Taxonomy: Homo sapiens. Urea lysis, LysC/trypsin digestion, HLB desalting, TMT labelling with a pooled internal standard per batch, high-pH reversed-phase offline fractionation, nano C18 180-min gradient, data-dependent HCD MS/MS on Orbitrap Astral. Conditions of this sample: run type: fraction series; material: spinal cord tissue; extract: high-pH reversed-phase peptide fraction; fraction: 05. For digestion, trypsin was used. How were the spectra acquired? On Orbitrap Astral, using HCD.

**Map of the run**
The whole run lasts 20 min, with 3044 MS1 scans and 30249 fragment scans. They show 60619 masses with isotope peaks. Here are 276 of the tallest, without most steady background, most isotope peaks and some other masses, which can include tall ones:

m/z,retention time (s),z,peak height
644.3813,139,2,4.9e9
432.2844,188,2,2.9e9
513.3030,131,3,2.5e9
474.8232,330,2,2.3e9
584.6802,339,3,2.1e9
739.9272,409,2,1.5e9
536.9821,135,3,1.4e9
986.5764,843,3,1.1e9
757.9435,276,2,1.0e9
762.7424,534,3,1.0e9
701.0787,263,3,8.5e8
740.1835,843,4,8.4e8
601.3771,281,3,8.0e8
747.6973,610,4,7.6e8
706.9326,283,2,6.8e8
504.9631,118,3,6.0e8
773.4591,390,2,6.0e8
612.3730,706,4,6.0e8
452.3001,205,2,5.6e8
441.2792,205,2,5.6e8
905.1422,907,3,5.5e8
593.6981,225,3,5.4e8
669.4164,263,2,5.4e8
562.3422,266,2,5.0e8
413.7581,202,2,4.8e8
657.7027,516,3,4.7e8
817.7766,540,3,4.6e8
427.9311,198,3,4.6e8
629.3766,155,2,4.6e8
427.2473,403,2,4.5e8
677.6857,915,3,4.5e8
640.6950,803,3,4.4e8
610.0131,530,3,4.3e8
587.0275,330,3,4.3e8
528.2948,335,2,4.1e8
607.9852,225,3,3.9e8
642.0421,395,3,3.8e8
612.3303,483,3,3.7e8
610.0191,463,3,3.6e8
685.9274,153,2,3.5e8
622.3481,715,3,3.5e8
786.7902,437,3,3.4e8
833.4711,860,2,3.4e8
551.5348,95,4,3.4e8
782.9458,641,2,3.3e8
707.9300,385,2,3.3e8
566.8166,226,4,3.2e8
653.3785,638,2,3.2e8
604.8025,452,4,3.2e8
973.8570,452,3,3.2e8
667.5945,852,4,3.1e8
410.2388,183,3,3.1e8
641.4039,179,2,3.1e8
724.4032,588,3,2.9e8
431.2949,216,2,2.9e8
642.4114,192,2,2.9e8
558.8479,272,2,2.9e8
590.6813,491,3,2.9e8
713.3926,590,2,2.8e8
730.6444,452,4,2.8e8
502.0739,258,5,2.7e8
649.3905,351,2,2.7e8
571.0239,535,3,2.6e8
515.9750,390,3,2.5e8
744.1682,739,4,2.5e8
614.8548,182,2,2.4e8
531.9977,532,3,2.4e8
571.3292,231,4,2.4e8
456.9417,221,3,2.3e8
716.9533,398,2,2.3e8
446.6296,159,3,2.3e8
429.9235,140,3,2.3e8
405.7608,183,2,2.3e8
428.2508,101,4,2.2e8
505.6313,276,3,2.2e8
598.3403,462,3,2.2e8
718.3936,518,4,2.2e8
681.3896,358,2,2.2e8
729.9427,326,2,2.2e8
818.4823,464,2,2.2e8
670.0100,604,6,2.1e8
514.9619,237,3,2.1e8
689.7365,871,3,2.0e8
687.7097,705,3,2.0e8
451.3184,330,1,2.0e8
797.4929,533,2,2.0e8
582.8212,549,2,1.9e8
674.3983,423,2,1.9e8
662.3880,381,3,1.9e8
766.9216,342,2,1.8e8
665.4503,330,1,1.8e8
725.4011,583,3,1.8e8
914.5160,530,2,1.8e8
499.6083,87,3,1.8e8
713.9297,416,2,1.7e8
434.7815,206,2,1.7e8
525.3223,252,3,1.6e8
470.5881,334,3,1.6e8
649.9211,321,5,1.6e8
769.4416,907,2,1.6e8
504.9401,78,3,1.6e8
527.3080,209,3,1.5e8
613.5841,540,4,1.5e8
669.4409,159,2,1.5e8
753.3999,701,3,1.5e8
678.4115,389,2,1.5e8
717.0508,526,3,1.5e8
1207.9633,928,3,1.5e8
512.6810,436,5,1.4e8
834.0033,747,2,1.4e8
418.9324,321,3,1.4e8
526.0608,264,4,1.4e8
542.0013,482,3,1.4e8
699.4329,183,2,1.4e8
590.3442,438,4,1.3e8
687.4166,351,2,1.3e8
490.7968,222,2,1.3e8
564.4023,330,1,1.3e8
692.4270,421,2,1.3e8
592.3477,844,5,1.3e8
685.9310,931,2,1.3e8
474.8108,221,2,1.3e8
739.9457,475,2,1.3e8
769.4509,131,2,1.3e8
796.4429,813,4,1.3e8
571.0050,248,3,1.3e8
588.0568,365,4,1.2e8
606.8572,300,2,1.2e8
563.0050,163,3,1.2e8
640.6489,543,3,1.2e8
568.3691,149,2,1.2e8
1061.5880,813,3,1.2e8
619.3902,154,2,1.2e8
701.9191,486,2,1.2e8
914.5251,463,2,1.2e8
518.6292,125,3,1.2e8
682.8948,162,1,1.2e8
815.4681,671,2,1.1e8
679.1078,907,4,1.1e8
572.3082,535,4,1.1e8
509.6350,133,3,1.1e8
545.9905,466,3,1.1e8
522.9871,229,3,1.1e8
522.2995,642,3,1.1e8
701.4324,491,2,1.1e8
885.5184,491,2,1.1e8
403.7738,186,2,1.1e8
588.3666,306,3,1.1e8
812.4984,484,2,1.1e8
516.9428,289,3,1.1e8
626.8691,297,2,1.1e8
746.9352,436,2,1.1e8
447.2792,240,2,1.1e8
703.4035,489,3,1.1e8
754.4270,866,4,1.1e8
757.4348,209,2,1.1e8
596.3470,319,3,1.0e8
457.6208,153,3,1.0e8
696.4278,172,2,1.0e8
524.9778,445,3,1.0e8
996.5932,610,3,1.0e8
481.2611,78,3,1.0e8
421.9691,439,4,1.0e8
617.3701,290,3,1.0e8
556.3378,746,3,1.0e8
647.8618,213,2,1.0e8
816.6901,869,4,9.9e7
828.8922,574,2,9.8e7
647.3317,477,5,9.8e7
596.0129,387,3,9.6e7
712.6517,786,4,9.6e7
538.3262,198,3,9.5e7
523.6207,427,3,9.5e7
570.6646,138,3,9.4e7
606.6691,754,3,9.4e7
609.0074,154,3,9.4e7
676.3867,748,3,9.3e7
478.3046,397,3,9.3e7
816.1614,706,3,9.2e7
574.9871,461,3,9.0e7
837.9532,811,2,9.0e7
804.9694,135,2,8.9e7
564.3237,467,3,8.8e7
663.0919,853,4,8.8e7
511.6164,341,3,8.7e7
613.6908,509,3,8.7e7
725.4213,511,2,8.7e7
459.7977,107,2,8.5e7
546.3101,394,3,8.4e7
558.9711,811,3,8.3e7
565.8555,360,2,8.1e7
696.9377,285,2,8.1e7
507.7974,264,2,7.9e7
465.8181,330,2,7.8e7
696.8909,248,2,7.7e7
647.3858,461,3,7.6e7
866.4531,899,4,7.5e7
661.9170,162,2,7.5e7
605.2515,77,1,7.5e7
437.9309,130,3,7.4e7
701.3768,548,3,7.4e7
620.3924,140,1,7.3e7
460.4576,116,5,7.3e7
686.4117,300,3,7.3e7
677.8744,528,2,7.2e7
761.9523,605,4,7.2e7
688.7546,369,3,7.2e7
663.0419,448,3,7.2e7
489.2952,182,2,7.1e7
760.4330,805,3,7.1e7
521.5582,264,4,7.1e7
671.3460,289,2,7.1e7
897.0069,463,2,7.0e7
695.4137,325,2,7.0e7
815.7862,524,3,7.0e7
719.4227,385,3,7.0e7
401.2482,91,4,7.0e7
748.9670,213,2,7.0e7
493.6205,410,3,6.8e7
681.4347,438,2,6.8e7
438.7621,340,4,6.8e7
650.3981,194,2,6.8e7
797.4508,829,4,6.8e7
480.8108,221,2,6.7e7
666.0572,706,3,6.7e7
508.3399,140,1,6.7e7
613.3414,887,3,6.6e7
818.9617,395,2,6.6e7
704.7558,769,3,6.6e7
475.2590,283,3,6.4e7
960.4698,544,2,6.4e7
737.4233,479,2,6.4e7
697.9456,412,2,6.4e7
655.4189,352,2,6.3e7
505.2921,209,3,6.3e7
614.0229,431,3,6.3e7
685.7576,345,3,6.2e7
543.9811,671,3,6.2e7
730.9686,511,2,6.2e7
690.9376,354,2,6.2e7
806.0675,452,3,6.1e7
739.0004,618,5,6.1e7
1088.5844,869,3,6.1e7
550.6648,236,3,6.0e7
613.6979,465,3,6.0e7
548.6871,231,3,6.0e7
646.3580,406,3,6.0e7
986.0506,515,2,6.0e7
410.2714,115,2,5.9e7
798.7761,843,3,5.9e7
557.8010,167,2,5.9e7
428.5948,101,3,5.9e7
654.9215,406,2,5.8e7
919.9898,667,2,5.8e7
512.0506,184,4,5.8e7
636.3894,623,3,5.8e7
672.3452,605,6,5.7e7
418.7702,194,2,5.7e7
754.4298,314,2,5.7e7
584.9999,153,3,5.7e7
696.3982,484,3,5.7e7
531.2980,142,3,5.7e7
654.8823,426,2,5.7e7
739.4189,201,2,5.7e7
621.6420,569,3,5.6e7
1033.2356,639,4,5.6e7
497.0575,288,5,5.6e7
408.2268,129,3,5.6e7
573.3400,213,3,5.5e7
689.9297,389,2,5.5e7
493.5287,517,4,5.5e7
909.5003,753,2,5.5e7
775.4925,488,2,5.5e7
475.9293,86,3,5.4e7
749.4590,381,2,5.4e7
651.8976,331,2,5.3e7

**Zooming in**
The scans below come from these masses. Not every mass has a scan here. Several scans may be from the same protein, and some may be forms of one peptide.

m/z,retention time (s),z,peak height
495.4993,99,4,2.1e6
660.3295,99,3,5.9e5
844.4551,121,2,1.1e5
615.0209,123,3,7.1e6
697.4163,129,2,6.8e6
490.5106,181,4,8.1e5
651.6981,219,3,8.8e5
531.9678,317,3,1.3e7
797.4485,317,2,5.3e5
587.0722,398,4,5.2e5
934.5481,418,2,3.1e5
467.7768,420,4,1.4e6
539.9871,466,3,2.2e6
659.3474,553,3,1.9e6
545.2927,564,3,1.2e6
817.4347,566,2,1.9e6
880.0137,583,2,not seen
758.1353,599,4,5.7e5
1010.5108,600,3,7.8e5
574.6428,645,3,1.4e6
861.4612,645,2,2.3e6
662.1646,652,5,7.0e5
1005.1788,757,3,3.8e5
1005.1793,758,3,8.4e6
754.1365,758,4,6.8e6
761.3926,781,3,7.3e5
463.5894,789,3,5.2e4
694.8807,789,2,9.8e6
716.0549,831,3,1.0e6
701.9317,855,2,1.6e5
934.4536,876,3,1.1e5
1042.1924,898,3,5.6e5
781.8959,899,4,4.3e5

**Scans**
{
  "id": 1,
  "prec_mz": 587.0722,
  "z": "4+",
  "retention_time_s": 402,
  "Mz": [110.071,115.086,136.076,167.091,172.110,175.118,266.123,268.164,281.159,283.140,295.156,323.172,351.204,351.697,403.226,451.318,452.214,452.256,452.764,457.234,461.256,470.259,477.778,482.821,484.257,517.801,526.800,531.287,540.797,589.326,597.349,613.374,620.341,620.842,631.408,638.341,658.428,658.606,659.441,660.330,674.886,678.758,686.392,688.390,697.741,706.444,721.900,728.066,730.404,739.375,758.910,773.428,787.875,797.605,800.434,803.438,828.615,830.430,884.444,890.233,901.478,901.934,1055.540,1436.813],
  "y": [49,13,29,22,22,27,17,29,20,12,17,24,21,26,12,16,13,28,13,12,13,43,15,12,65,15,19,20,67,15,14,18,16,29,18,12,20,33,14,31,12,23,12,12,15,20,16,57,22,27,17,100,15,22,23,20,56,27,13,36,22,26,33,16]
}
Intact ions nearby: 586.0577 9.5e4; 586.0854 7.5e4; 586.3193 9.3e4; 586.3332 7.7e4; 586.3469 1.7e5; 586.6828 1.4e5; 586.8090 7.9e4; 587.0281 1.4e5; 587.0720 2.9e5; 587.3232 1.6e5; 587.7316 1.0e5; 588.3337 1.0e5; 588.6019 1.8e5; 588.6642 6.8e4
ID: (tmtpro)-M(ox)HLAGHLPLGPQLEQLDR
Est. probability: 99%
Fragment annotation: b4+ at 773.428, b7++ at 540.797, b6++ at 484.257, imm H at 110.071, y9+ at 1055.540, y5+ at 660.330, PLG internal at 268.164, b1+ at 452.256, y1+ at 175.118, b3++ at 351.697, b6+++ at 323.172, y7+ at 901.478, y4+ at 531.287, b2++ at 295.156, AGH internal at 266.123, b8++ at 589.326, y7-NH3+ at 884.444, GPQ internal at 283.140, y3+ at 403.226

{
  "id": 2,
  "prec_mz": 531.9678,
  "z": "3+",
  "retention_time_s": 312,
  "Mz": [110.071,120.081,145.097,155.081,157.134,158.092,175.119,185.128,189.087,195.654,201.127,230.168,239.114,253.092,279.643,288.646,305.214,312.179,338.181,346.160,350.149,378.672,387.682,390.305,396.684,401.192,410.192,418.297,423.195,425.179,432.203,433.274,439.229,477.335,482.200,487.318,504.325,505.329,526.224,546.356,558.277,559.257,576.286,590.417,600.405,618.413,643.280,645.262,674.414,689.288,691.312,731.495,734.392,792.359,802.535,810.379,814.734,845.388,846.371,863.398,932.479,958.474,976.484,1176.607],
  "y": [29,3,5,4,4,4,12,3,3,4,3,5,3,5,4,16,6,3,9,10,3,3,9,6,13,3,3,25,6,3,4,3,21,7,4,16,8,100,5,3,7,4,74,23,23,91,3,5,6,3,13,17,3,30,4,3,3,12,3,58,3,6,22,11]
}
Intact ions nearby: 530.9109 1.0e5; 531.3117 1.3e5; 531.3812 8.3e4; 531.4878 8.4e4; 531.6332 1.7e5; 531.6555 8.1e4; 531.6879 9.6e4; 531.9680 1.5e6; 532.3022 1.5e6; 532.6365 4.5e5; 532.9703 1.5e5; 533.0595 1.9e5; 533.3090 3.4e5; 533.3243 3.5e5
ID: (tmtpro)-LSIIATDHTYR
Est. probability: 99%
Fragment annotation: b2+ at 505.329, b3+ at 618.413, y4+ at 576.286, y7+ at 863.398, y6+ at 792.359, imm H at 110.071, b1+ at 418.297, b3-H2O+ at 600.405, a3+ at 590.417, y8+ at 976.484, y3+ at 439.229, b4+ at 731.495, y4++ at 288.646, b2-H2O+ at 487.318, y6++ at 396.684, y5+ at 691.312, y1+ at 175.119, y7-H2O+ at 845.388, y10+ at 1176.607, y5++ at 346.160, y6-H2O++ at 387.682, y2+ at 338.181, y4-H2O+ at 558.277, a2+ at 477.335, y8-H2O+ at 958.474, y7-H2O++ at 423.195, tag ion at 305.214, a1+ at 390.305, DH internal at 253.092, y4-NH3+ at 559.257, b5+ at 802.535, y7++ at 432.203, y4-H2O++ at 279.643, y1-NH3+ at 158.092, IA-CO internal at 157.134, HT internal at 239.114, y7-NH3+ at 846.371, ATDH internal at 425.179, IA internal at 185.128

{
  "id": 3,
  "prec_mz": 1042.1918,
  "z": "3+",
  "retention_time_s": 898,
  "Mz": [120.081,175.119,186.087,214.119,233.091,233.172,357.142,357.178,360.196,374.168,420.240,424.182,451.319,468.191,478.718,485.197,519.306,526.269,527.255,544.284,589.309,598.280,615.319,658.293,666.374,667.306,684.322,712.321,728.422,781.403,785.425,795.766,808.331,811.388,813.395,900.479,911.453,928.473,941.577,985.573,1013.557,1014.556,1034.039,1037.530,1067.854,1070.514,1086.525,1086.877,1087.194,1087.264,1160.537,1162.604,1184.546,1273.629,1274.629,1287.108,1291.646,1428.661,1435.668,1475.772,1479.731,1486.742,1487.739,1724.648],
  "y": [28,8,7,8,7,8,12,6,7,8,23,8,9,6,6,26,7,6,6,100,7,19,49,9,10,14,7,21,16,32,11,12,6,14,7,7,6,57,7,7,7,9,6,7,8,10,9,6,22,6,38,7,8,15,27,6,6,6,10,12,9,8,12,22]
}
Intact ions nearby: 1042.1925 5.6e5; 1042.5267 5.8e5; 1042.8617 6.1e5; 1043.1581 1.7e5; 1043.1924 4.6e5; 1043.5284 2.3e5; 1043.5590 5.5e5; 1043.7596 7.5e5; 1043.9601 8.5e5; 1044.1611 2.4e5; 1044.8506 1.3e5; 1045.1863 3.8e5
ID: (tmtpro)-DVFDFIPGSDQLNVISC(cam)QGLAPSQGR
Est. probability: 99%
Fragment annotation: y5+ at 544.284, b5+ at 928.473, y6+ at 615.319, y11+ at 1160.537, b4+ at 781.403, imm F at 120.081, PGSDQ internal at 485.197, b1+ at 420.240, PGSDQL internal at 598.280, y12+ at 1273.629, y14+ 13C at 1487.739, PGSD internal at 357.142, y8+ at 785.425, b3+ at 666.374, y14+ at 1486.742, y1+ at 175.119, NV internal at 214.119, b2+ at 519.306, QG internal at 186.087, y3+ at 360.196, a5+ at 900.479, y5-NH3+ at 527.255, DQL internal at 357.178, y5-H2O+ at 526.269

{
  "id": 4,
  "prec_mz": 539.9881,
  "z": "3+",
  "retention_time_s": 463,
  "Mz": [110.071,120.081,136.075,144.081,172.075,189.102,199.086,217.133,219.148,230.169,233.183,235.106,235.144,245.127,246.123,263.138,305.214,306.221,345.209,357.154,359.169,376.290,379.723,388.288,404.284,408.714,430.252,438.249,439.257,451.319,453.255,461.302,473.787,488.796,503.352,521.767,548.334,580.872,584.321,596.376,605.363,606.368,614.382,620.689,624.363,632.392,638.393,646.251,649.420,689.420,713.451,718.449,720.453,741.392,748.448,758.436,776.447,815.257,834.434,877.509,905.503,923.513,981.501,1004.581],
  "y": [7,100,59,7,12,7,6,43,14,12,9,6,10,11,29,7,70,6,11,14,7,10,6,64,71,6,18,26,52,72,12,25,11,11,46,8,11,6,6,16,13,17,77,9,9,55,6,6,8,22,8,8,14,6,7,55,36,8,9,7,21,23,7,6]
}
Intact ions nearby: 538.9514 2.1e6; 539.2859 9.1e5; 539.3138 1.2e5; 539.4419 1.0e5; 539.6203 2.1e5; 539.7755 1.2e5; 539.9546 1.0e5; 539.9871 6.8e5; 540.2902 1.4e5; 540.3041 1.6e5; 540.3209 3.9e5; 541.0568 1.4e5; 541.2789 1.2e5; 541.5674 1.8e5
ID: no peptide assigned

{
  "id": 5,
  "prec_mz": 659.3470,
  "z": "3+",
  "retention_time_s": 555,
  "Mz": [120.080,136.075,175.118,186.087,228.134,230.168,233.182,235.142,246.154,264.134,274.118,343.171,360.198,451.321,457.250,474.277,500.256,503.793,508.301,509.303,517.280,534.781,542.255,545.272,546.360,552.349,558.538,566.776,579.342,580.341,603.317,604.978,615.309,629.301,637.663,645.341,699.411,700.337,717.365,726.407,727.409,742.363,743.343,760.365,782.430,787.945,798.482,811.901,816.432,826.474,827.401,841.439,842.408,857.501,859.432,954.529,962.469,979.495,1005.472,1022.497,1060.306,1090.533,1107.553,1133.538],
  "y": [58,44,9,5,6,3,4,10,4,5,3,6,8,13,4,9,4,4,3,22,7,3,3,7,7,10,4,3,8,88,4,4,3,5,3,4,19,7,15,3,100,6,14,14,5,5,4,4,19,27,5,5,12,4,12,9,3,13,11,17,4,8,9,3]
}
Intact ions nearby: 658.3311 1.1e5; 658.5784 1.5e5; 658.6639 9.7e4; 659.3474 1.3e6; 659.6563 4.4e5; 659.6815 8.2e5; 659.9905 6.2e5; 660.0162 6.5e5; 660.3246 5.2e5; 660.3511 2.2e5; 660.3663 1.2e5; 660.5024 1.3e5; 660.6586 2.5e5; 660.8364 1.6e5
ID: (tmtpro)-GFAFVQYVNER(cit)NAR
Est. probability: 90%
Fragment annotation: b4+ at 727.409, b3+ at 580.341, imm F at 120.080, imm Y at 136.075, b5+ at 826.474, b2+ at 509.303, a4+ at 699.411, y8+ at 1022.497, y6+ at 760.365, y6-NH3+ at 743.343, y7-NH3+ at 842.408, y7+ at 859.432, y8-NH3+ at 1005.472, a3+ at 552.349, y1+ at 175.118, b6+ at 954.529, y3+ at 360.198, y4+ at 517.280, VQ internal at 228.134, y3-NH3+ at 343.171, y6-H2O+ at 742.363, y5-NH3+ at 629.301, NA internal at 186.087, y2+ at 246.154, a5+ at 798.482, y4-NH3+ at 500.256, y9-NH3+ at 1133.538, y9-H2O++ at 566.776

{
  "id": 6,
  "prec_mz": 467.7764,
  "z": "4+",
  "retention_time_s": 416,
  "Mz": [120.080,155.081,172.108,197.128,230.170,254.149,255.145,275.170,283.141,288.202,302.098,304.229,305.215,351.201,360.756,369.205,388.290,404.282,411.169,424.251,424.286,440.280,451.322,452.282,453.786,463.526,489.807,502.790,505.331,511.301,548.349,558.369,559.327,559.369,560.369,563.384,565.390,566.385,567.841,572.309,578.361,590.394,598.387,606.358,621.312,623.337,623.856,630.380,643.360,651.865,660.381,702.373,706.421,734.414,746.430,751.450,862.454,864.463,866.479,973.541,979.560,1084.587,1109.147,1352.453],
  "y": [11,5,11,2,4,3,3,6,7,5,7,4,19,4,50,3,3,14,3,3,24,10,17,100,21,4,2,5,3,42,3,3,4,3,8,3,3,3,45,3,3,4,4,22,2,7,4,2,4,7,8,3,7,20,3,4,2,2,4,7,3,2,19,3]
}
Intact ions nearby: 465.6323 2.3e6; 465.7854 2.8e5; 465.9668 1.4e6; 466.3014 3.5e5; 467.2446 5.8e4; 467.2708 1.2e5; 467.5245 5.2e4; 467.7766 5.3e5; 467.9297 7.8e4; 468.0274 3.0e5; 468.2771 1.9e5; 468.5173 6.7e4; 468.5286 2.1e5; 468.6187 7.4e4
ID: (tmtpro)-FPGQLN(deam)ADLRK(tmtpro)
Est. probability: 99%
Fragment annotation: b1+ at 452.282, y3++ at 360.756, y7++ at 567.841, y6++ at 511.301, a1+ at 424.286, b3+ at 606.358, y5++ at 453.786, b4+ at 734.414, tag ion at 305.215, y1+ at 451.322, imm F at 120.080, y9++ at 660.381, PGQ internal at 283.141, a4+ at 706.421, y9-NH3++ at 651.865, N(deam)AD internal at 302.098, PG internal at 155.081, y6-NH3++ at 502.790, y7-NH3++ at 559.327, y2-NH3+ at 590.394, precursor-NH3++++ at 463.526, a3+ at 578.361

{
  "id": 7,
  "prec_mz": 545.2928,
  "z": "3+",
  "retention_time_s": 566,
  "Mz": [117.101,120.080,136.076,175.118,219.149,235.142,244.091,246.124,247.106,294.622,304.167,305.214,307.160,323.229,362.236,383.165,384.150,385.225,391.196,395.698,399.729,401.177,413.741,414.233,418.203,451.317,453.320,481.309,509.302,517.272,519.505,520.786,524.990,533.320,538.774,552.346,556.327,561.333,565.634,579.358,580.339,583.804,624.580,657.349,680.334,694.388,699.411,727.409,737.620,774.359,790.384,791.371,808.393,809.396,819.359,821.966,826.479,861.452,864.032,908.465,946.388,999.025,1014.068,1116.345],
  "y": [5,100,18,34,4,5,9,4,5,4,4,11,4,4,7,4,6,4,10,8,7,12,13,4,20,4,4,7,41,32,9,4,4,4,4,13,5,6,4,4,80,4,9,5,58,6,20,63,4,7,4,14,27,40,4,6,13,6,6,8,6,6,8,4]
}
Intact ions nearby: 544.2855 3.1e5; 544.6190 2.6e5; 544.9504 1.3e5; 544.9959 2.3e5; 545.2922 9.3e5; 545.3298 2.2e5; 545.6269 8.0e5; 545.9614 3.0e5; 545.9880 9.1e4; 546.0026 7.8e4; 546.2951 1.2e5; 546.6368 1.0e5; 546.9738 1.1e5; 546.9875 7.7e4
Against scan 5, the neutral mass is about 342.16 Da lighter. Recurring here: scan 5's b2+, b3+, b4+, b5+ and y1+. Moved by the same mass: that scan's y6+ to 418.203 (y3+ here), y7+ to 517.272 (y4+ here), y8+ to 680.334 (y5+ here).
ID: (tmtpro)-GFAFVQYVNER
Est. probability: 99%
Fragment annotation: imm F at 120.080, b3+ at 580.339, b4+ at 727.409, y5+ at 680.334, b2+ at 509.302, y1+ at 175.118, y4+ at 517.272, y6+ at 808.393, y3+ at 418.203, a4+ at 699.411, imm Y at 136.076, y6-NH3+ at 791.371, b5+ at 826.479, a3+ at 552.346, y3-NH3+ at 401.177, tag ion at 305.214, VQY internal at 391.196, NE internal at 244.091, y6-H2O++ at 395.698, a2+ at 481.309, b1+ at 362.236, y6-H2O+ at 790.384

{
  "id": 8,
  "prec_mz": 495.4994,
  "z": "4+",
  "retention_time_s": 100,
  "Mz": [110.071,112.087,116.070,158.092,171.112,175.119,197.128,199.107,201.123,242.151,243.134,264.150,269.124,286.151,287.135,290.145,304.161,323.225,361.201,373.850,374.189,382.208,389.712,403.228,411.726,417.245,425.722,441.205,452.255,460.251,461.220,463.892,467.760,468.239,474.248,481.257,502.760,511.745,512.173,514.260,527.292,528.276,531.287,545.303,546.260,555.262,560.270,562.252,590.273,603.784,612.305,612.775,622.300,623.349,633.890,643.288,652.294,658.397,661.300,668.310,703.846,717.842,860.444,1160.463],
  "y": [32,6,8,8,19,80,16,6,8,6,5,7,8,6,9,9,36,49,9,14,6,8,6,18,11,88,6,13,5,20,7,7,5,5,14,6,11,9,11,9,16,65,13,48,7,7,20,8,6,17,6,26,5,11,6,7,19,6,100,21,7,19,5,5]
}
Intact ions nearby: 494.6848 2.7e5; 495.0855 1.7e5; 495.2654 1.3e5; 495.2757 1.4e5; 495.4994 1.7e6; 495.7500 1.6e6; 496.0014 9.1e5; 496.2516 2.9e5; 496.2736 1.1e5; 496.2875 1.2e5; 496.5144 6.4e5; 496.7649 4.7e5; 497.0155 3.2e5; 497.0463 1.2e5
ID: (tmtpro)-PTGSYHGDSDLQLER
Est. probability: 99%
Fragment annotation: b10++ at 661.300, y3+ at 417.245, y1+ at 175.119, y4-NH3+ at 528.276, y4+ at 545.303, y2+ at 304.161, imm H at 110.071, b8++ at 560.270, b11++ at 717.842, b10-H2O++ at 652.294, b9++ at 603.784, y4-H2O+ at 527.292, b6++ at 474.248, b7++ at 502.760, y2-NH3+ at 287.135, y1-NH3+ at 158.092, y4-H2O++ at 264.150, y2-H2O+ at 286.151, LQ internal at 242.151, imm R-NH3 at 112.087, LE internal at 243.134, y7+ at 860.444

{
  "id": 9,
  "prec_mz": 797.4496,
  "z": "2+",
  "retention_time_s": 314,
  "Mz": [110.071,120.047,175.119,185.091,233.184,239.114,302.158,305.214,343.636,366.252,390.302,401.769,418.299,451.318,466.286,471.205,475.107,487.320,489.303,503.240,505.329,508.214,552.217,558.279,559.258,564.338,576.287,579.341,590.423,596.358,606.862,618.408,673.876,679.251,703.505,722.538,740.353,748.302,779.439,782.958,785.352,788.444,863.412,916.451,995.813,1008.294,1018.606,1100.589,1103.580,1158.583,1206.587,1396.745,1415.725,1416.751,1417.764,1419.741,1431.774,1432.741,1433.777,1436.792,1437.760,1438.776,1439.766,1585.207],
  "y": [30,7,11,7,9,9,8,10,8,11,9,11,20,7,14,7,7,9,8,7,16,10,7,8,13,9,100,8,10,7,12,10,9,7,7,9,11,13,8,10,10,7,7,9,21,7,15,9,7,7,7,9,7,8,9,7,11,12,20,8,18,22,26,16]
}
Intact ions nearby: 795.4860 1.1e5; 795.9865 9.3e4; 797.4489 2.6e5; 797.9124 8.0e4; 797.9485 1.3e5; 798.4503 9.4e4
Same neutral mass as scan 2, in a different charge state and at about the same time. Recurring here: that scan's b1+, b2+, b3+, y1+, y4+ and y7+.
ID: (tmtpro)-LSIIATDHTYR
Est. probability: 99%
Fragment annotation: y4+ at 576.287, imm H at 110.071, b1+ at 418.299, b2+ at 505.329, b7+ at 1018.606, y4-NH3+ at 559.258, y1+ at 175.119, b3+ at 618.408, tag ion at 305.214, a3+ at 590.423, b2-H2O+ at 487.320, a1+ at 390.302, y4-H2O+ at 558.279, y7+ at 863.412, precursor-H2O++ at 788.444, y10-H2O+ at 1158.583

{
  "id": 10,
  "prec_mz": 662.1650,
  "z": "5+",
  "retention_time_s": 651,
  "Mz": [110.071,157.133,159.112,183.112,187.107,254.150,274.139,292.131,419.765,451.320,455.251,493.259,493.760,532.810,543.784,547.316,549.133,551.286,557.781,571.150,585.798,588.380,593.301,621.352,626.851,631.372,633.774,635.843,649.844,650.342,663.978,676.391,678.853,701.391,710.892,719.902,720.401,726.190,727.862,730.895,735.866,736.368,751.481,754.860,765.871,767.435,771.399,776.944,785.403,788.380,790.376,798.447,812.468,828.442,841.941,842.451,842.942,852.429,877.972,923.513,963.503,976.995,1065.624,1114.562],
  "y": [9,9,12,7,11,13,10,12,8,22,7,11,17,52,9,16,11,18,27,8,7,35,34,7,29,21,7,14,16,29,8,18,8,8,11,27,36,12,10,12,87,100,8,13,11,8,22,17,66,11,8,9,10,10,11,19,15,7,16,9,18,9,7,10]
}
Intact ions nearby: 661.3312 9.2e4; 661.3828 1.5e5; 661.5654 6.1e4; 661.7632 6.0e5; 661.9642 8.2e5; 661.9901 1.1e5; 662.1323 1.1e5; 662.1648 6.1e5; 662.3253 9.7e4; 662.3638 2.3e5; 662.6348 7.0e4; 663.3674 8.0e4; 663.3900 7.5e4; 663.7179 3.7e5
ID: (tmtpro)-GANPGFHEAIGDVLALSVSTPEHLHK(tmtpro) as its M+2 isotope
Est. probability: 99%
Fragment annotation: b12++ 13C at 736.368, b12++ at 735.866, b13++ at 785.403, y6++ at 532.810, y10++ 13C at 720.401, y2+ at 588.380, b9++ at 593.301, y8++ at 626.851, b10++ 13C at 650.342, b8++ at 557.781, y10++ at 719.902, y1+ at 451.320, b14++ 13C at 842.451, y9++ at 676.391, b7++ 13C at 493.760, b10++ at 649.844, b3+ at 547.316, SV-CO internal at 159.112, b14++ at 841.941, y10-H2O++ at 710.892, b7++ at 493.259, SV internal at 187.107, SVS internal at 274.139, b8+ at 1114.562, imm H at 110.071, y11-H2O++ at 767.435, b5+ at 701.391, y4++ at 419.765

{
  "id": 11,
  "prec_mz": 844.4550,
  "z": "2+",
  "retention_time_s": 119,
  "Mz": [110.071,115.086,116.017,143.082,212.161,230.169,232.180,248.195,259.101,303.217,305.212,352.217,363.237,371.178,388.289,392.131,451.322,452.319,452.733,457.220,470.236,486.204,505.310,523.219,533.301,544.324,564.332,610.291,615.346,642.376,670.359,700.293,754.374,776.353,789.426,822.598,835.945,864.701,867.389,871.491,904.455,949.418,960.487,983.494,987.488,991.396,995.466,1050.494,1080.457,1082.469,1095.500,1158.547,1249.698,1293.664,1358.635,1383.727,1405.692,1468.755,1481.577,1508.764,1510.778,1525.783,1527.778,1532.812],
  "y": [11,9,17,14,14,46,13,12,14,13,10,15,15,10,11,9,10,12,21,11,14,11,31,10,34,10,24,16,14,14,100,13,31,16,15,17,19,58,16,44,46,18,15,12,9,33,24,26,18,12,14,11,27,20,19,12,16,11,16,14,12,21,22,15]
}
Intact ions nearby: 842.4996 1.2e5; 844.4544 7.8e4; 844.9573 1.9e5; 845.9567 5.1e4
ID: (tmtpro)-NNHFSTMTK(tmtpro)
Est. probability: 95%
Fragment annotation: b3+ at 670.359, b5+ at 904.455, y5+ at 871.491, b2+ at 533.301, a2+ at 505.310, b5++ at 452.733, precursor-NH3++ at 835.945, b8-H2O++ at 610.291, imm H at 110.071, tag ion at 305.212, y1+ at 451.322, b6-H2O+ at 987.488

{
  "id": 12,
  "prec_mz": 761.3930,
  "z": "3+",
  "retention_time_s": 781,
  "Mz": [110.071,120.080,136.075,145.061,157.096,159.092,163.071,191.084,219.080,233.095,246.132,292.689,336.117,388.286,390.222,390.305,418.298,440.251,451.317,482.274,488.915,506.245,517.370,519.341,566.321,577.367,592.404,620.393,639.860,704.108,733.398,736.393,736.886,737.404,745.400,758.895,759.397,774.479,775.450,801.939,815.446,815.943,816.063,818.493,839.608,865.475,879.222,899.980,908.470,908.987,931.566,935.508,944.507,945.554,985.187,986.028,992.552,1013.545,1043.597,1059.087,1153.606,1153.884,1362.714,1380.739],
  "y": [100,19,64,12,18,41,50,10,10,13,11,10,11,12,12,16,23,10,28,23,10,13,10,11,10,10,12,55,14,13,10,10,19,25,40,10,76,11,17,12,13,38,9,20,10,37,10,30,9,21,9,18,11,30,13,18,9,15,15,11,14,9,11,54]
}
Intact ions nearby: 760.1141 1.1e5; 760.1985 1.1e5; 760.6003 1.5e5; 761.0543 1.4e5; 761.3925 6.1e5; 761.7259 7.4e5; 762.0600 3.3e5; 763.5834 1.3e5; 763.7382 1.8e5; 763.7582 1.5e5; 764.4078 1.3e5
ID: (tmtpro)-LTTPTYGDLNHLVSATMSG
Est. probability: 99%
Fragment annotation: imm H at 110.071, b11++ at 759.397, imm Y at 136.075, b3+ at 620.393, b10+ at 1380.739, y2+ at 163.071, b12++ at 815.943, b13++ at 865.475, b14-H2O++ at 899.980, b1+ at 418.298, b14++ at 908.987, b5+ at 818.493, b15-H2O++ at 935.508, b16-H2O++ at 986.028, a1+ at 390.305, b8+ at 1153.606, TM internal at 233.095, y2-H2O+ at 145.061, a3+ at 592.404, b2+ at 519.341, YGD internal at 336.117, b15++ at 944.507, b10-H2O+ at 1362.714, MS-CO internal at 191.084, MS internal at 219.080

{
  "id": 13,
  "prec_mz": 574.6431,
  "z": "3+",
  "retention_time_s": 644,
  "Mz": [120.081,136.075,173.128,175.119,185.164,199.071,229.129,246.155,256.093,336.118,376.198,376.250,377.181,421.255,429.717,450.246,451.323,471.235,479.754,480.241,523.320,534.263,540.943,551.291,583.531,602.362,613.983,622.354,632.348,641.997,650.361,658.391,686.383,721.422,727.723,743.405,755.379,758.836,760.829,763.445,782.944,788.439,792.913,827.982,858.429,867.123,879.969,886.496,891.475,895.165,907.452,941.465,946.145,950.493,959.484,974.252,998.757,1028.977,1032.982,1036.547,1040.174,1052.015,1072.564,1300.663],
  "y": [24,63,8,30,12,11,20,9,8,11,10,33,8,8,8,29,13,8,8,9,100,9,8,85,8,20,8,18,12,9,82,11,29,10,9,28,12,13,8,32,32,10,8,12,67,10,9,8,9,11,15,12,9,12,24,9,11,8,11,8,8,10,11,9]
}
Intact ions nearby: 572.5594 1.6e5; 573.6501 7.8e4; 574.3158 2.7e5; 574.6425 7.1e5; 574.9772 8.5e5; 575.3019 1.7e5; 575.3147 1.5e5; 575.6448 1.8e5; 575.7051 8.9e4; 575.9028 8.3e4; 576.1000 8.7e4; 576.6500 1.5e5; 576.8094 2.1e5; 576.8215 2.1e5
ID: (tmtpro)-AFYGDTLVTGFAR
Est. probability: 99%
Fragment annotation: b2+ at 523.320, y5+ at 551.291, y6+ at 650.361, b5+ at 858.429, imm Y at 136.075, b1+ at 376.250, y7+ at 763.445, y1+ at 175.119, y4+ at 450.246, b3+ at 686.383, b4+ at 743.405, b6+ at 959.484, imm F at 120.081, y2-NH3+ at 229.129, y6-H2O+ at 632.348, b6-H2O+ at 941.465, a3+ at 658.391, b7+ at 1072.564, YGD internal at 336.118, y3-NH3+ at 376.198, y2+ at 246.155, y5-NH3+ at 534.263, y10+ at 1036.547, TGFA internal at 377.181

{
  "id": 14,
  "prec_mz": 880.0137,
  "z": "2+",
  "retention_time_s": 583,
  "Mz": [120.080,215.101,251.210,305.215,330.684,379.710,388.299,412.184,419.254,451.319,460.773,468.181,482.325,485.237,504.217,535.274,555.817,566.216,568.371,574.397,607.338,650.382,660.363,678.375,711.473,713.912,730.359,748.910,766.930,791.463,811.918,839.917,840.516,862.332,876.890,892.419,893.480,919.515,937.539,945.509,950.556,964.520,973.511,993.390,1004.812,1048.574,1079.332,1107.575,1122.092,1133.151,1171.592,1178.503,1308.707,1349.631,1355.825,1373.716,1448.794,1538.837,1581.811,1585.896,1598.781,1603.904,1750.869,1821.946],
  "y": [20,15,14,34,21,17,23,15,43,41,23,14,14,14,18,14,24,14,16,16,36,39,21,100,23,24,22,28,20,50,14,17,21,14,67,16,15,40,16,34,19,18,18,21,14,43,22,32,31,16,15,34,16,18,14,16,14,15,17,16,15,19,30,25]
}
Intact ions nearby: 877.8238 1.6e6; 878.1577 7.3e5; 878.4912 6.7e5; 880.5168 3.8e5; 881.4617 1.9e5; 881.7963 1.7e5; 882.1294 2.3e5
ID: (tmtpro)-NSTAIQELFK(tmtpro)
Est. probability: 99%
Fragment annotation: b4+ at 678.375, b5+ at 791.463, b1+ at 419.254, b7+ at 1048.574, y1+ at 451.319, b6+ at 919.515, a4+ at 650.382, b3+ at 607.338, tag ion at 305.215, y3+ at 711.473, b4-H2O+ at 660.363, y4+ at 840.516, imm F at 120.080, y5-H2O+ at 950.556, b9+ at 1308.707

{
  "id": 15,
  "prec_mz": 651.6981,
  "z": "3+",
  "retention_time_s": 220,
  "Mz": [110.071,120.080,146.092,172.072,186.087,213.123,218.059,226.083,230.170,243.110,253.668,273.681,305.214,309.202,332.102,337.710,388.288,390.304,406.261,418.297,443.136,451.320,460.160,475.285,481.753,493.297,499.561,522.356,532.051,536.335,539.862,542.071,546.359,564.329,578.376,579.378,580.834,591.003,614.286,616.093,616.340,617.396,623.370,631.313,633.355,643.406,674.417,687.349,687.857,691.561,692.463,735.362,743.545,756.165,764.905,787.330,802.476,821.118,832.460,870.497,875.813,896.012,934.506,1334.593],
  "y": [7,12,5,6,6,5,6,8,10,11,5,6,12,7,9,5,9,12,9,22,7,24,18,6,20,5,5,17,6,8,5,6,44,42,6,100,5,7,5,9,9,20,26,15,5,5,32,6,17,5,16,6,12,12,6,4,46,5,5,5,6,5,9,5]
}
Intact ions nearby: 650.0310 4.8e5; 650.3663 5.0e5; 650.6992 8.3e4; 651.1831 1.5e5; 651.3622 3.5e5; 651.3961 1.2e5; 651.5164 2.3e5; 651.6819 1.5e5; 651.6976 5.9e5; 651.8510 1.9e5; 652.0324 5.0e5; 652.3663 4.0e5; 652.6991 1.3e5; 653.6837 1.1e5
ID: (tmtpro)-IQAGQC(cam)GNQIGAK(tmtpro)
Est. probability: 50%
Competing matches: (tmtpro)-LQAGQC(cam)GNQIGAK(tmtpro) 50%
Fragment annotation (top candidate): y3+ at 579.378, b5+ at 802.476, b2+ at 546.359, b4+ at 674.417, y1+ at 451.320, b1+ at 418.297, b3+ at 617.396, QC(cam)GN internal at 460.160, y2+ at 522.356, y4+ at 692.463, a1+ at 390.304, tag ion at 305.214, NQ internal at 243.110, C(cam)GN internal at 332.102, GQ internal at 186.087, C(cam)G internal at 218.059, GN internal at 172.072

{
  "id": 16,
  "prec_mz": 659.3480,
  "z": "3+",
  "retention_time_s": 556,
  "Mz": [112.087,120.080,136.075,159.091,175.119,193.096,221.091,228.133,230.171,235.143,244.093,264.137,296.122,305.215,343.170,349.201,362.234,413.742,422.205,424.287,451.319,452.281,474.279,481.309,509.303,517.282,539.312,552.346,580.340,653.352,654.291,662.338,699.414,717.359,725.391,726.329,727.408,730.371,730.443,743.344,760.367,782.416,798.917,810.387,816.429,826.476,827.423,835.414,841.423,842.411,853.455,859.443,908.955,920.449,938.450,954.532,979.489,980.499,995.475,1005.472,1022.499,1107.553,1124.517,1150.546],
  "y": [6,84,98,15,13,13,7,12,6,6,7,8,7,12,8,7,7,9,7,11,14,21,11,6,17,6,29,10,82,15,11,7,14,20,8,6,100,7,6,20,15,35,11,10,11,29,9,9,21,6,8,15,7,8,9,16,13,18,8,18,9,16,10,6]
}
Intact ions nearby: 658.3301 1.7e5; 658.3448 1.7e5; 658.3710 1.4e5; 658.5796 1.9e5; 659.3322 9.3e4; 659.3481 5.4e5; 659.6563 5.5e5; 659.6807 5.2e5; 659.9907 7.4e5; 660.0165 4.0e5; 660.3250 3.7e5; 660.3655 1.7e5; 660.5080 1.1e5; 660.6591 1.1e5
The same precursor as scan 5 and at about the same time. Shared peaks include that scan's b4+, b5+, b6+, y1+, y4+, y6+, y7+ and y8+.
ID: (tmtpro)-GFAFVQYVNER(cit)NAR
Est. probability: 90%
Fragment annotation: b4+ at 727.408, imm Y at 136.075, imm F at 120.080, b3+ at 580.340, b5+ at 826.476, y7-H2O+ at 841.423, y6-NH3+ at 743.344, y8-NH3+ at 1005.472, b2+ at 509.303, b6+ at 954.532, y7+ at 859.443, y6+ at 760.367, a4+ at 699.414, y1+ at 175.119, VQ internal at 228.133, tag ion at 305.215, a3+ at 552.346, y8+ at 1022.499, y3-NH3+ at 343.170, NE internal at 244.093, b1+ at 362.234, a2+ at 481.309, y4+ at 517.282, imm R-NH3 at 112.087, y9+ at 1150.546, y7-NH3+ at 842.411

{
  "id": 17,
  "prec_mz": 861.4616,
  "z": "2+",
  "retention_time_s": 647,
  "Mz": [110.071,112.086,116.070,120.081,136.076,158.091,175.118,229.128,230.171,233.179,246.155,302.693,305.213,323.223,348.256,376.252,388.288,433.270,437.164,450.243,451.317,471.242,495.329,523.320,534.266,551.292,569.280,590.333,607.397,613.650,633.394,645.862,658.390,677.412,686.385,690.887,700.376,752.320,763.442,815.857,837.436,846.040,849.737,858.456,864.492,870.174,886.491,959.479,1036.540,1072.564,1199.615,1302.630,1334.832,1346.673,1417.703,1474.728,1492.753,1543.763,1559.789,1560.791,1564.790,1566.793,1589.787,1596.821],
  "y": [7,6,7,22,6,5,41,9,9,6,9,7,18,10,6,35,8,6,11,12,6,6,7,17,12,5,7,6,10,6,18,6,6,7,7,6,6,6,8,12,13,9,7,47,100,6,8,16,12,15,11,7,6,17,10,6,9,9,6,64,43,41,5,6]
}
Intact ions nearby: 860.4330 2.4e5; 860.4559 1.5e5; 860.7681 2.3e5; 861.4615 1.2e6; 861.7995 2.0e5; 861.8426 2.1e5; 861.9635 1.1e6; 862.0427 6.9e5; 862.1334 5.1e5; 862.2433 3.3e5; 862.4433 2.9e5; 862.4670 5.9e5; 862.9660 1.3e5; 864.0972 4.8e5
The same neutral mass as scan 13, at another charge and at about the same time. Recurring here: that scan's b6+, b7+, y1+, y2+, y4+, y5+, y7+ and y10+.
ID: (tmtpro)-AFYGDTLVTGFAR
Est. probability: 99%
Fragment annotation: y8+ at 864.492, y1+ at 175.118, b1+ at 376.252, imm F at 120.081, tag ion at 305.213, y12+ at 1346.673, b2+ at 523.320, b6+ at 959.479, b7+ at 1072.564, y10+ at 1036.540, y5-NH3+ at 534.266, y4+ at 450.243, YGDT internal at 437.164, y11+ at 1199.615, y2-NH3+ at 229.128, y2+ at 246.155, y7+ at 763.442, a2+ at 495.329, b3+ at 686.385, imm R-NH3 at 112.086, a3+ at 658.390, a1+ at 348.256, imm Y at 136.076, y5+ at 551.292, y1-NH3+ at 158.091

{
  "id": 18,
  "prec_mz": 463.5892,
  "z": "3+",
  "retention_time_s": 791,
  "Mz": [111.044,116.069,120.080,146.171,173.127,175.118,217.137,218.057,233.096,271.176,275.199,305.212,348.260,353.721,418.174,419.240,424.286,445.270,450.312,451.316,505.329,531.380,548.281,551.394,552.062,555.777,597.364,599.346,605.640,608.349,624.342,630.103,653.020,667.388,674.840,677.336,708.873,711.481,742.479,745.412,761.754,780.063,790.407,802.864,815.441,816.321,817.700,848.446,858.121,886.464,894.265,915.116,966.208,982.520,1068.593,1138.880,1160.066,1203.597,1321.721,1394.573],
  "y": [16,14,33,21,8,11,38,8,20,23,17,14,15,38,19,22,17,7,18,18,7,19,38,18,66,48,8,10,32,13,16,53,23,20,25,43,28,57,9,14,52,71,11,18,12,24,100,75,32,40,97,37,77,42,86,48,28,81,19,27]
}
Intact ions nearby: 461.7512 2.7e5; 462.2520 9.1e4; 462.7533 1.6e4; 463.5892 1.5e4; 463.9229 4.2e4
ID: (tmtpro)-FFIEEMIR
Est. probability: 90%
Fragment annotation: y4+ at 548.281, imm F at 120.080, y2-NH3+ at 271.176, y3+ at 419.240, a1+ at 424.286, tag ion at 305.212, y6+ at 790.407, y1+ at 175.118, b2+ at 599.346

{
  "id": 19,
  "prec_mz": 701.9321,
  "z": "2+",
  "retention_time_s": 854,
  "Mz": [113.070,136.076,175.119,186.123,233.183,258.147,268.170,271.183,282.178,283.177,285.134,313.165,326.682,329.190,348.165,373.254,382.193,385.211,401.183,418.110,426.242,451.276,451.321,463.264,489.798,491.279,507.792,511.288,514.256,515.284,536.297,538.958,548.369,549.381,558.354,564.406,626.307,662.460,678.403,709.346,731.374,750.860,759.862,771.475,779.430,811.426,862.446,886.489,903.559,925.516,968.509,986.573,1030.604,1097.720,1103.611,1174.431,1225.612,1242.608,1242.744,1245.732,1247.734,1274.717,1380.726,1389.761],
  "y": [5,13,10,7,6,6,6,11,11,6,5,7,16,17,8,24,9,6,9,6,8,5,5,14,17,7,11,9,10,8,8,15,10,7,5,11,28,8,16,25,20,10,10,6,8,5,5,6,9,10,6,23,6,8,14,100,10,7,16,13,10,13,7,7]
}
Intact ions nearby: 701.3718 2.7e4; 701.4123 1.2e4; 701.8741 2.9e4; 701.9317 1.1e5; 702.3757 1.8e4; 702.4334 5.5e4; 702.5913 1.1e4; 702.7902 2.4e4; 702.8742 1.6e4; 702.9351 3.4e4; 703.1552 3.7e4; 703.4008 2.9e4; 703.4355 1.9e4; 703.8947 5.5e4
ID: (tmtpro)-LVDAVLDVVR
Est. probability: 60%
Fragment annotation: y3+ at 373.254, y1+ at 175.119, y8+ at 886.489, b7+ at 1030.604, y7+ at 771.475

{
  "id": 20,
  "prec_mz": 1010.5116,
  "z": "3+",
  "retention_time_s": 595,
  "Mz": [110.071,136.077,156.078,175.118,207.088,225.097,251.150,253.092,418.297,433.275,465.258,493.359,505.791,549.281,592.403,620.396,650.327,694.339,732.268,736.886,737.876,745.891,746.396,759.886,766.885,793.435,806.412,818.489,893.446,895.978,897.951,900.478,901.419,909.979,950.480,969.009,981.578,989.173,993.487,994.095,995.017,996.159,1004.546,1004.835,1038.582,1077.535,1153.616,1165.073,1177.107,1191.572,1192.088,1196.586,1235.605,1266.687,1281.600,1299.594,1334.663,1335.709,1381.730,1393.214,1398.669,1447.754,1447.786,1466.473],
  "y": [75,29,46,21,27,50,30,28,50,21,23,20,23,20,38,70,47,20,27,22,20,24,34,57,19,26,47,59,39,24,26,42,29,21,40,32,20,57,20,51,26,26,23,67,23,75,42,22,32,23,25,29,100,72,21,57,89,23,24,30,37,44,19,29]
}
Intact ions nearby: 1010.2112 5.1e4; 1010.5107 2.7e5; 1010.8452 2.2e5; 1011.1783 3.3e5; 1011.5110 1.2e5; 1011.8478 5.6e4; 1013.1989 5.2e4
Relative to scan 12, this peptide measures about 747.36 Da heavier. Recurring here: scan 12's b1+, b3+, b5+ and b8+. Shifted by that mass: scan 12's b2+ to 1266.687 (b9+ here).
ID: (tmtpro)-LTTPTYGDLN(deam)HLVSATM(ox)SGVTTC(cam)LR
Est. probability: 95%
Fragment annotation: y12-CH4SO+ at 1235.605, y13-CH4SO+ at 1334.663, imm H at 110.071, y10-CH4SO+ at 1077.535, b9+ at 1266.687, b3+ at 620.396, precursor-NH3+++ at 1004.835, b5+ at 818.489, precursor-CH4SO+++ at 989.173, b11++ at 759.886, y12+ at 1299.594, b1+ at 418.297, N(deam)H-CO internal at 225.097, y5+ at 650.327, y7+ at 806.412, y14-CH4SO+ at 1447.754, b14-H2O++ at 900.478, b8+ at 1153.616, y8+ at 893.446, a3+ at 592.403, y13+ at 1398.669, HL internal at 251.150, imm Y at 136.077, y22-H2O++ at 1196.586, N(deam)H internal at 253.092, b10+ at 1381.730, b7+ at 1038.582, y1+ at 175.118, y12-H2O+ at 1281.600, y4+ at 549.281

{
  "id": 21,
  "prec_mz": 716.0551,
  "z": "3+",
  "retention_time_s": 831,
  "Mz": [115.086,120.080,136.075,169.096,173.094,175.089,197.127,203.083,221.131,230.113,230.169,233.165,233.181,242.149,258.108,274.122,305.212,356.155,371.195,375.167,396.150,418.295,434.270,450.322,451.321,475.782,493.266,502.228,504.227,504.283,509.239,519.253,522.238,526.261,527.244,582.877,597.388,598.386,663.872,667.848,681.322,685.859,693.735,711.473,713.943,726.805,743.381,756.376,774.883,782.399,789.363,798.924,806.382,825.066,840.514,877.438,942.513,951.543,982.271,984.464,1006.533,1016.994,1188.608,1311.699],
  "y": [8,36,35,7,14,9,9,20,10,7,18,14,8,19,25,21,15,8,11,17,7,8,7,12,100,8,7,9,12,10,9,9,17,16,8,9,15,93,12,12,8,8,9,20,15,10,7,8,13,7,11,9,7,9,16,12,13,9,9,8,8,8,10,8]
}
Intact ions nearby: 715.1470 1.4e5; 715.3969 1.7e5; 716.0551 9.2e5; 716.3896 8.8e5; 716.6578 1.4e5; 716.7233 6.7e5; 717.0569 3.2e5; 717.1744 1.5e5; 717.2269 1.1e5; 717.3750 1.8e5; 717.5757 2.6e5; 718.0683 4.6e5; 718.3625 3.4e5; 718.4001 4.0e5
Compared with scan 14, the neutral mass is about 387.13 Da heavier. Shared peaks include that scan's y1+, y3+ and y4+. Moved by the same mass: scan 14's b1+ to 806.382 (b8+ here).
ID: MAATFIGNSTAIQELFK(tmtpro)
Est. probability: 99%
Fragment annotation: y1+ at 451.321, y2+ at 598.386, imm F at 120.080, QE internal at 258.108, b3+ at 274.122, y3+ at 711.473, b2+ at 203.083, IQ internal at 242.149, b5+ at 522.238, b4+ at 375.167, y4+ at 840.514, tag ion at 305.212, AT internal at 173.094, b5-H2O+ at 504.227, IQE internal at 371.195, b8-NH3+ at 789.363, y5-NH3+ at 951.543, a2+ at 175.089, y5-H2O++ at 475.782, QE-CO internal at 230.113, b8+ at 806.382

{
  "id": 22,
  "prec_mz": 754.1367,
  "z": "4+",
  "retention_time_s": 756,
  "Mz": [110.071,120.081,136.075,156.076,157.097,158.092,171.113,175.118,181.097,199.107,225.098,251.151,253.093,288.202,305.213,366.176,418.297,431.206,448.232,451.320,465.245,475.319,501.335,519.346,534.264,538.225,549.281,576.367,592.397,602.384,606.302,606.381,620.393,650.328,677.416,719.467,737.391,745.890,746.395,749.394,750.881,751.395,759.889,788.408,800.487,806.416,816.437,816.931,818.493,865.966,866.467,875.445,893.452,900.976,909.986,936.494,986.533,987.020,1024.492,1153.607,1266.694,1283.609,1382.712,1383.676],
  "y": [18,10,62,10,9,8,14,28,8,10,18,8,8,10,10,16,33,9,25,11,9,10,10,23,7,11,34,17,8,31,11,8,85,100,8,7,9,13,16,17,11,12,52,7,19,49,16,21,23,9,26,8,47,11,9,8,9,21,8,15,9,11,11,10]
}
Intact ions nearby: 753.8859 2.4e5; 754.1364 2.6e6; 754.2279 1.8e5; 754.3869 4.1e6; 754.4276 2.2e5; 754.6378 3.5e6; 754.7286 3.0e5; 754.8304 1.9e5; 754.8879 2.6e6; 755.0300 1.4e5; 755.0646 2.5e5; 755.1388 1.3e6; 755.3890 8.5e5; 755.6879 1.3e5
Compared with scan 20, the neutral mass is about 16.00 Da lighter. Shared peaks include scan 20's b8+, b9+, b11++, y1+, y4+, y5+, y7+ and y8+. Shifted by that mass: scan 20's y12+ to 1283.609.
ID: (tmtpro)-LTTPTYGDLN(deam)HLVSATMSGVTTC(cam)LR
Est. probability: 95%
Fragment annotation: y5+ at 650.328, b3+ at 620.393, imm Y at 136.075, b11++ at 759.889, y7+ at 806.416, y8+ at 893.452, y4+ at 549.281, b1+ at 418.297, b3-H2O+ at 602.384, y1+ at 175.118, y3+ at 448.232, b5+ at 818.493, b2+ at 519.346, b16-NH3++ at 987.020, b12++ 13C at 816.931, b5-H2O+ at 800.487, N(deam)H-CO internal at 225.098, imm H at 110.071, y6+ at 749.394, b12++ at 816.437, LN(deam)H internal at 366.176, b8+ at 1153.607, TP-CO internal at 171.113, b14-NH3++ at 900.976, b11-H2O++ at 750.881, y12+ at 1283.609, tag ion at 305.213, y2+ at 288.202, TP internal at 199.107, b2-H2O+ at 501.335, b9+ at 1266.694, b16-H2O++ at 986.533, GV internal at 157.097, y3-NH3+ at 431.206, N(deam)HLV internal at 465.245, b13++ at 865.966, a3+ at 592.397, N(deam)H internal at 253.093, y9+ at 1024.492, TP-H2O internal at 181.097, y1-NH3+ at 158.092, b15-NH3++ at 936.494, y8-H2O+ at 875.445, HL internal at 251.151, y7-H2O+ at 788.408

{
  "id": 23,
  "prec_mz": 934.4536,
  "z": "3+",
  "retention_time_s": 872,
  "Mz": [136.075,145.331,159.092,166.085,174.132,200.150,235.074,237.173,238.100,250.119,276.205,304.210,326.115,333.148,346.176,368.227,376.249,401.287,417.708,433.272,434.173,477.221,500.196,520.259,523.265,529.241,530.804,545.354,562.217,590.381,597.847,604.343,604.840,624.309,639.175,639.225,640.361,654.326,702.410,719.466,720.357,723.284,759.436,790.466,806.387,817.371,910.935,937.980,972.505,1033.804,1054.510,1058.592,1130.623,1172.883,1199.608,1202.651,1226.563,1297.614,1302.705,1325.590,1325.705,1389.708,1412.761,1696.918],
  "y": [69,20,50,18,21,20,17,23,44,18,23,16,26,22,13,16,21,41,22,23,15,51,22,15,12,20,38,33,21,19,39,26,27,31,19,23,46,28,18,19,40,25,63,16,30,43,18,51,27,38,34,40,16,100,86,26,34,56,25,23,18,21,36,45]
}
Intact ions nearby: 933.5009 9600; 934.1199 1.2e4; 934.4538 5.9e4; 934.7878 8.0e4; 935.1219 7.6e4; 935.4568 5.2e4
ID: (tmtpro)-WDNNYGDGVSPM(ox)SWIGSVDILR
Est. probability: 90%
Fragment annotation: imm Y at 136.075, y7+ at 759.436, a9+ at 1297.614, imm W at 159.092, b4-NH3+ at 817.371, y3+ at 401.287, b3+ at 720.357, y9+ at 1058.592, b8+ at 1226.563, b6+ at 1054.510, b9+ at 1325.590, y12+ at 1389.708, y6+ at 702.410, y12-CH4SO+ at 1325.705

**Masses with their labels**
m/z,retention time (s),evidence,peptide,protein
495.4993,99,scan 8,(tmtpro)-PTGSYHGDSDLQLER,TUBB2A (or a close relative)
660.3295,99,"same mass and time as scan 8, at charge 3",(tmtpro)-PTGSYHGDSDLQLER,TUBB2A (or a close relative)
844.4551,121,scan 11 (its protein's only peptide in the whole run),(tmtpro)-NNHFSTMTK(tmtpro),MINDY2 (or a close relative) (rests on one peptide)
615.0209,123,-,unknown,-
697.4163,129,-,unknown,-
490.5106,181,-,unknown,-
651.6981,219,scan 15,(tmtpro)-IQAGQC(cam)GNQIGAK(tmtpro) (I or L uncertain),TUBB2A (or a close relative)
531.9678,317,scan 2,(tmtpro)-LSIIATDHTYR,COL6A1
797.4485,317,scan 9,(tmtpro)-LSIIATDHTYR,COL6A1
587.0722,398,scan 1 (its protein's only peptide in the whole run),(tmtpro)-M(ox)HLAGHLPLGPQLEQLDR,LIMK1 (rests on one peptide)
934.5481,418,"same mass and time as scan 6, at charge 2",(tmtpro)-FPGQLN(deam)ADLRK(tmtpro),TUBB2A (or a close relative)
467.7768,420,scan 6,(tmtpro)-FPGQLN(deam)ADLRK(tmtpro),TUBB2A (or a close relative)
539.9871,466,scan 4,unknown,-
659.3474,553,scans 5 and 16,(tmtpro)-GFAFVQYVNER(cit)NAR,HNRNPC
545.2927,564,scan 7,(tmtpro)-GFAFVQYVNER,HNRNPC
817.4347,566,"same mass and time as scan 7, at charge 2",(tmtpro)-GFAFVQYVNER,HNRNPC
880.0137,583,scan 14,(tmtpro)-NSTAIQELFK(tmtpro),TUBB2A (or a close relative)
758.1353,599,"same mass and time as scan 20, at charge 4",(tmtpro)-LTTPTYGDLN(deam)HLVSATM(ox)SGVTTC(cam)LR,TUBB2A (or a close relative)
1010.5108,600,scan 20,(tmtpro)-LTTPTYGDLN(deam)HLVSATM(ox)SGVTTC(cam)LR,TUBB2A (or a close relative)
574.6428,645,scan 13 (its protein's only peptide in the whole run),(tmtpro)-AFYGDTLVTGFAR,MCCC2 (rests on one peptide)
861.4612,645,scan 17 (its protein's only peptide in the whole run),(tmtpro)-AFYGDTLVTGFAR,MCCC2 (rests on one peptide)
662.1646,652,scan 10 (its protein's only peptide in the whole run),(tmtpro)-GANPGFHEAIGDVLALSVSTPEHLHK(tmtpro) as its M+2 isotope,ACE (rests on one peptide)
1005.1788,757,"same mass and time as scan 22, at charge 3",(tmtpro)-LTTPTYGDLN(deam)HLVSATMSGVTTC(cam)LR,TUBB2A (or a close relative)
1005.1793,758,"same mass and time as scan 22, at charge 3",(tmtpro)-LTTPTYGDLN(deam)HLVSATMSGVTTC(cam)LR,TUBB2A (or a close relative)
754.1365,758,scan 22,(tmtpro)-LTTPTYGDLN(deam)HLVSATMSGVTTC(cam)LR,TUBB2A (or a close relative)
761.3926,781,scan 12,(tmtpro)-LTTPTYGDLNHLVSATMSG,TUBB2A (or a close relative)
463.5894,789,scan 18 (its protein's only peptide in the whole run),(tmtpro)-FFIEEMIR,GALE (rests on one peptide)
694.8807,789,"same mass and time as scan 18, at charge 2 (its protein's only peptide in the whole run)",(tmtpro)-FFIEEMIR,GALE (rests on one peptide)
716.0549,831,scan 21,MAATFIGNSTAIQELFK(tmtpro),TUBB4A
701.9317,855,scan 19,(tmtpro)-LVDAVLDVVR (uncertain),"TUBB4A (or a close relative), if the peptide is right"
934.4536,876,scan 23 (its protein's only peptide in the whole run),(tmtpro)-WDNNYGDGVSPM(ox)SWIGSVDILR,TGM2 (rests on one peptide)
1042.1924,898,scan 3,(tmtpro)-DVFDFIPGSDQLNVISC(cam)QGLAPSQGR,COL6A1
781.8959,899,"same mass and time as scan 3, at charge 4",(tmtpro)-DVFDFIPGSDQLNVISC(cam)QGLAPSQGR,COL6A1

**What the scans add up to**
- Scans 2, 3 and 9: 2 peptides of Collagen alpha-1(VI) chain (COL6A1, P12109). These scans cover residues 200-210 and 758-783 of its 1028 residues.
- Scans 5, 7 and 16: 2 peptides of Heterogeneous nuclear ribonucleoproteins C1/C2 (HNRNPC, P07910). These scans cover residues 51-64 of its 306 residues.
- Scans 6, 8, 12, 14, 15, 20 and 22: 6 peptides of Tubulin beta-2A chain (TUBB2A, Q13885). These scans cover residues 7-19, 32-46, 217-252 and 370-379 of its 445 residues. Each could also come from a close relative.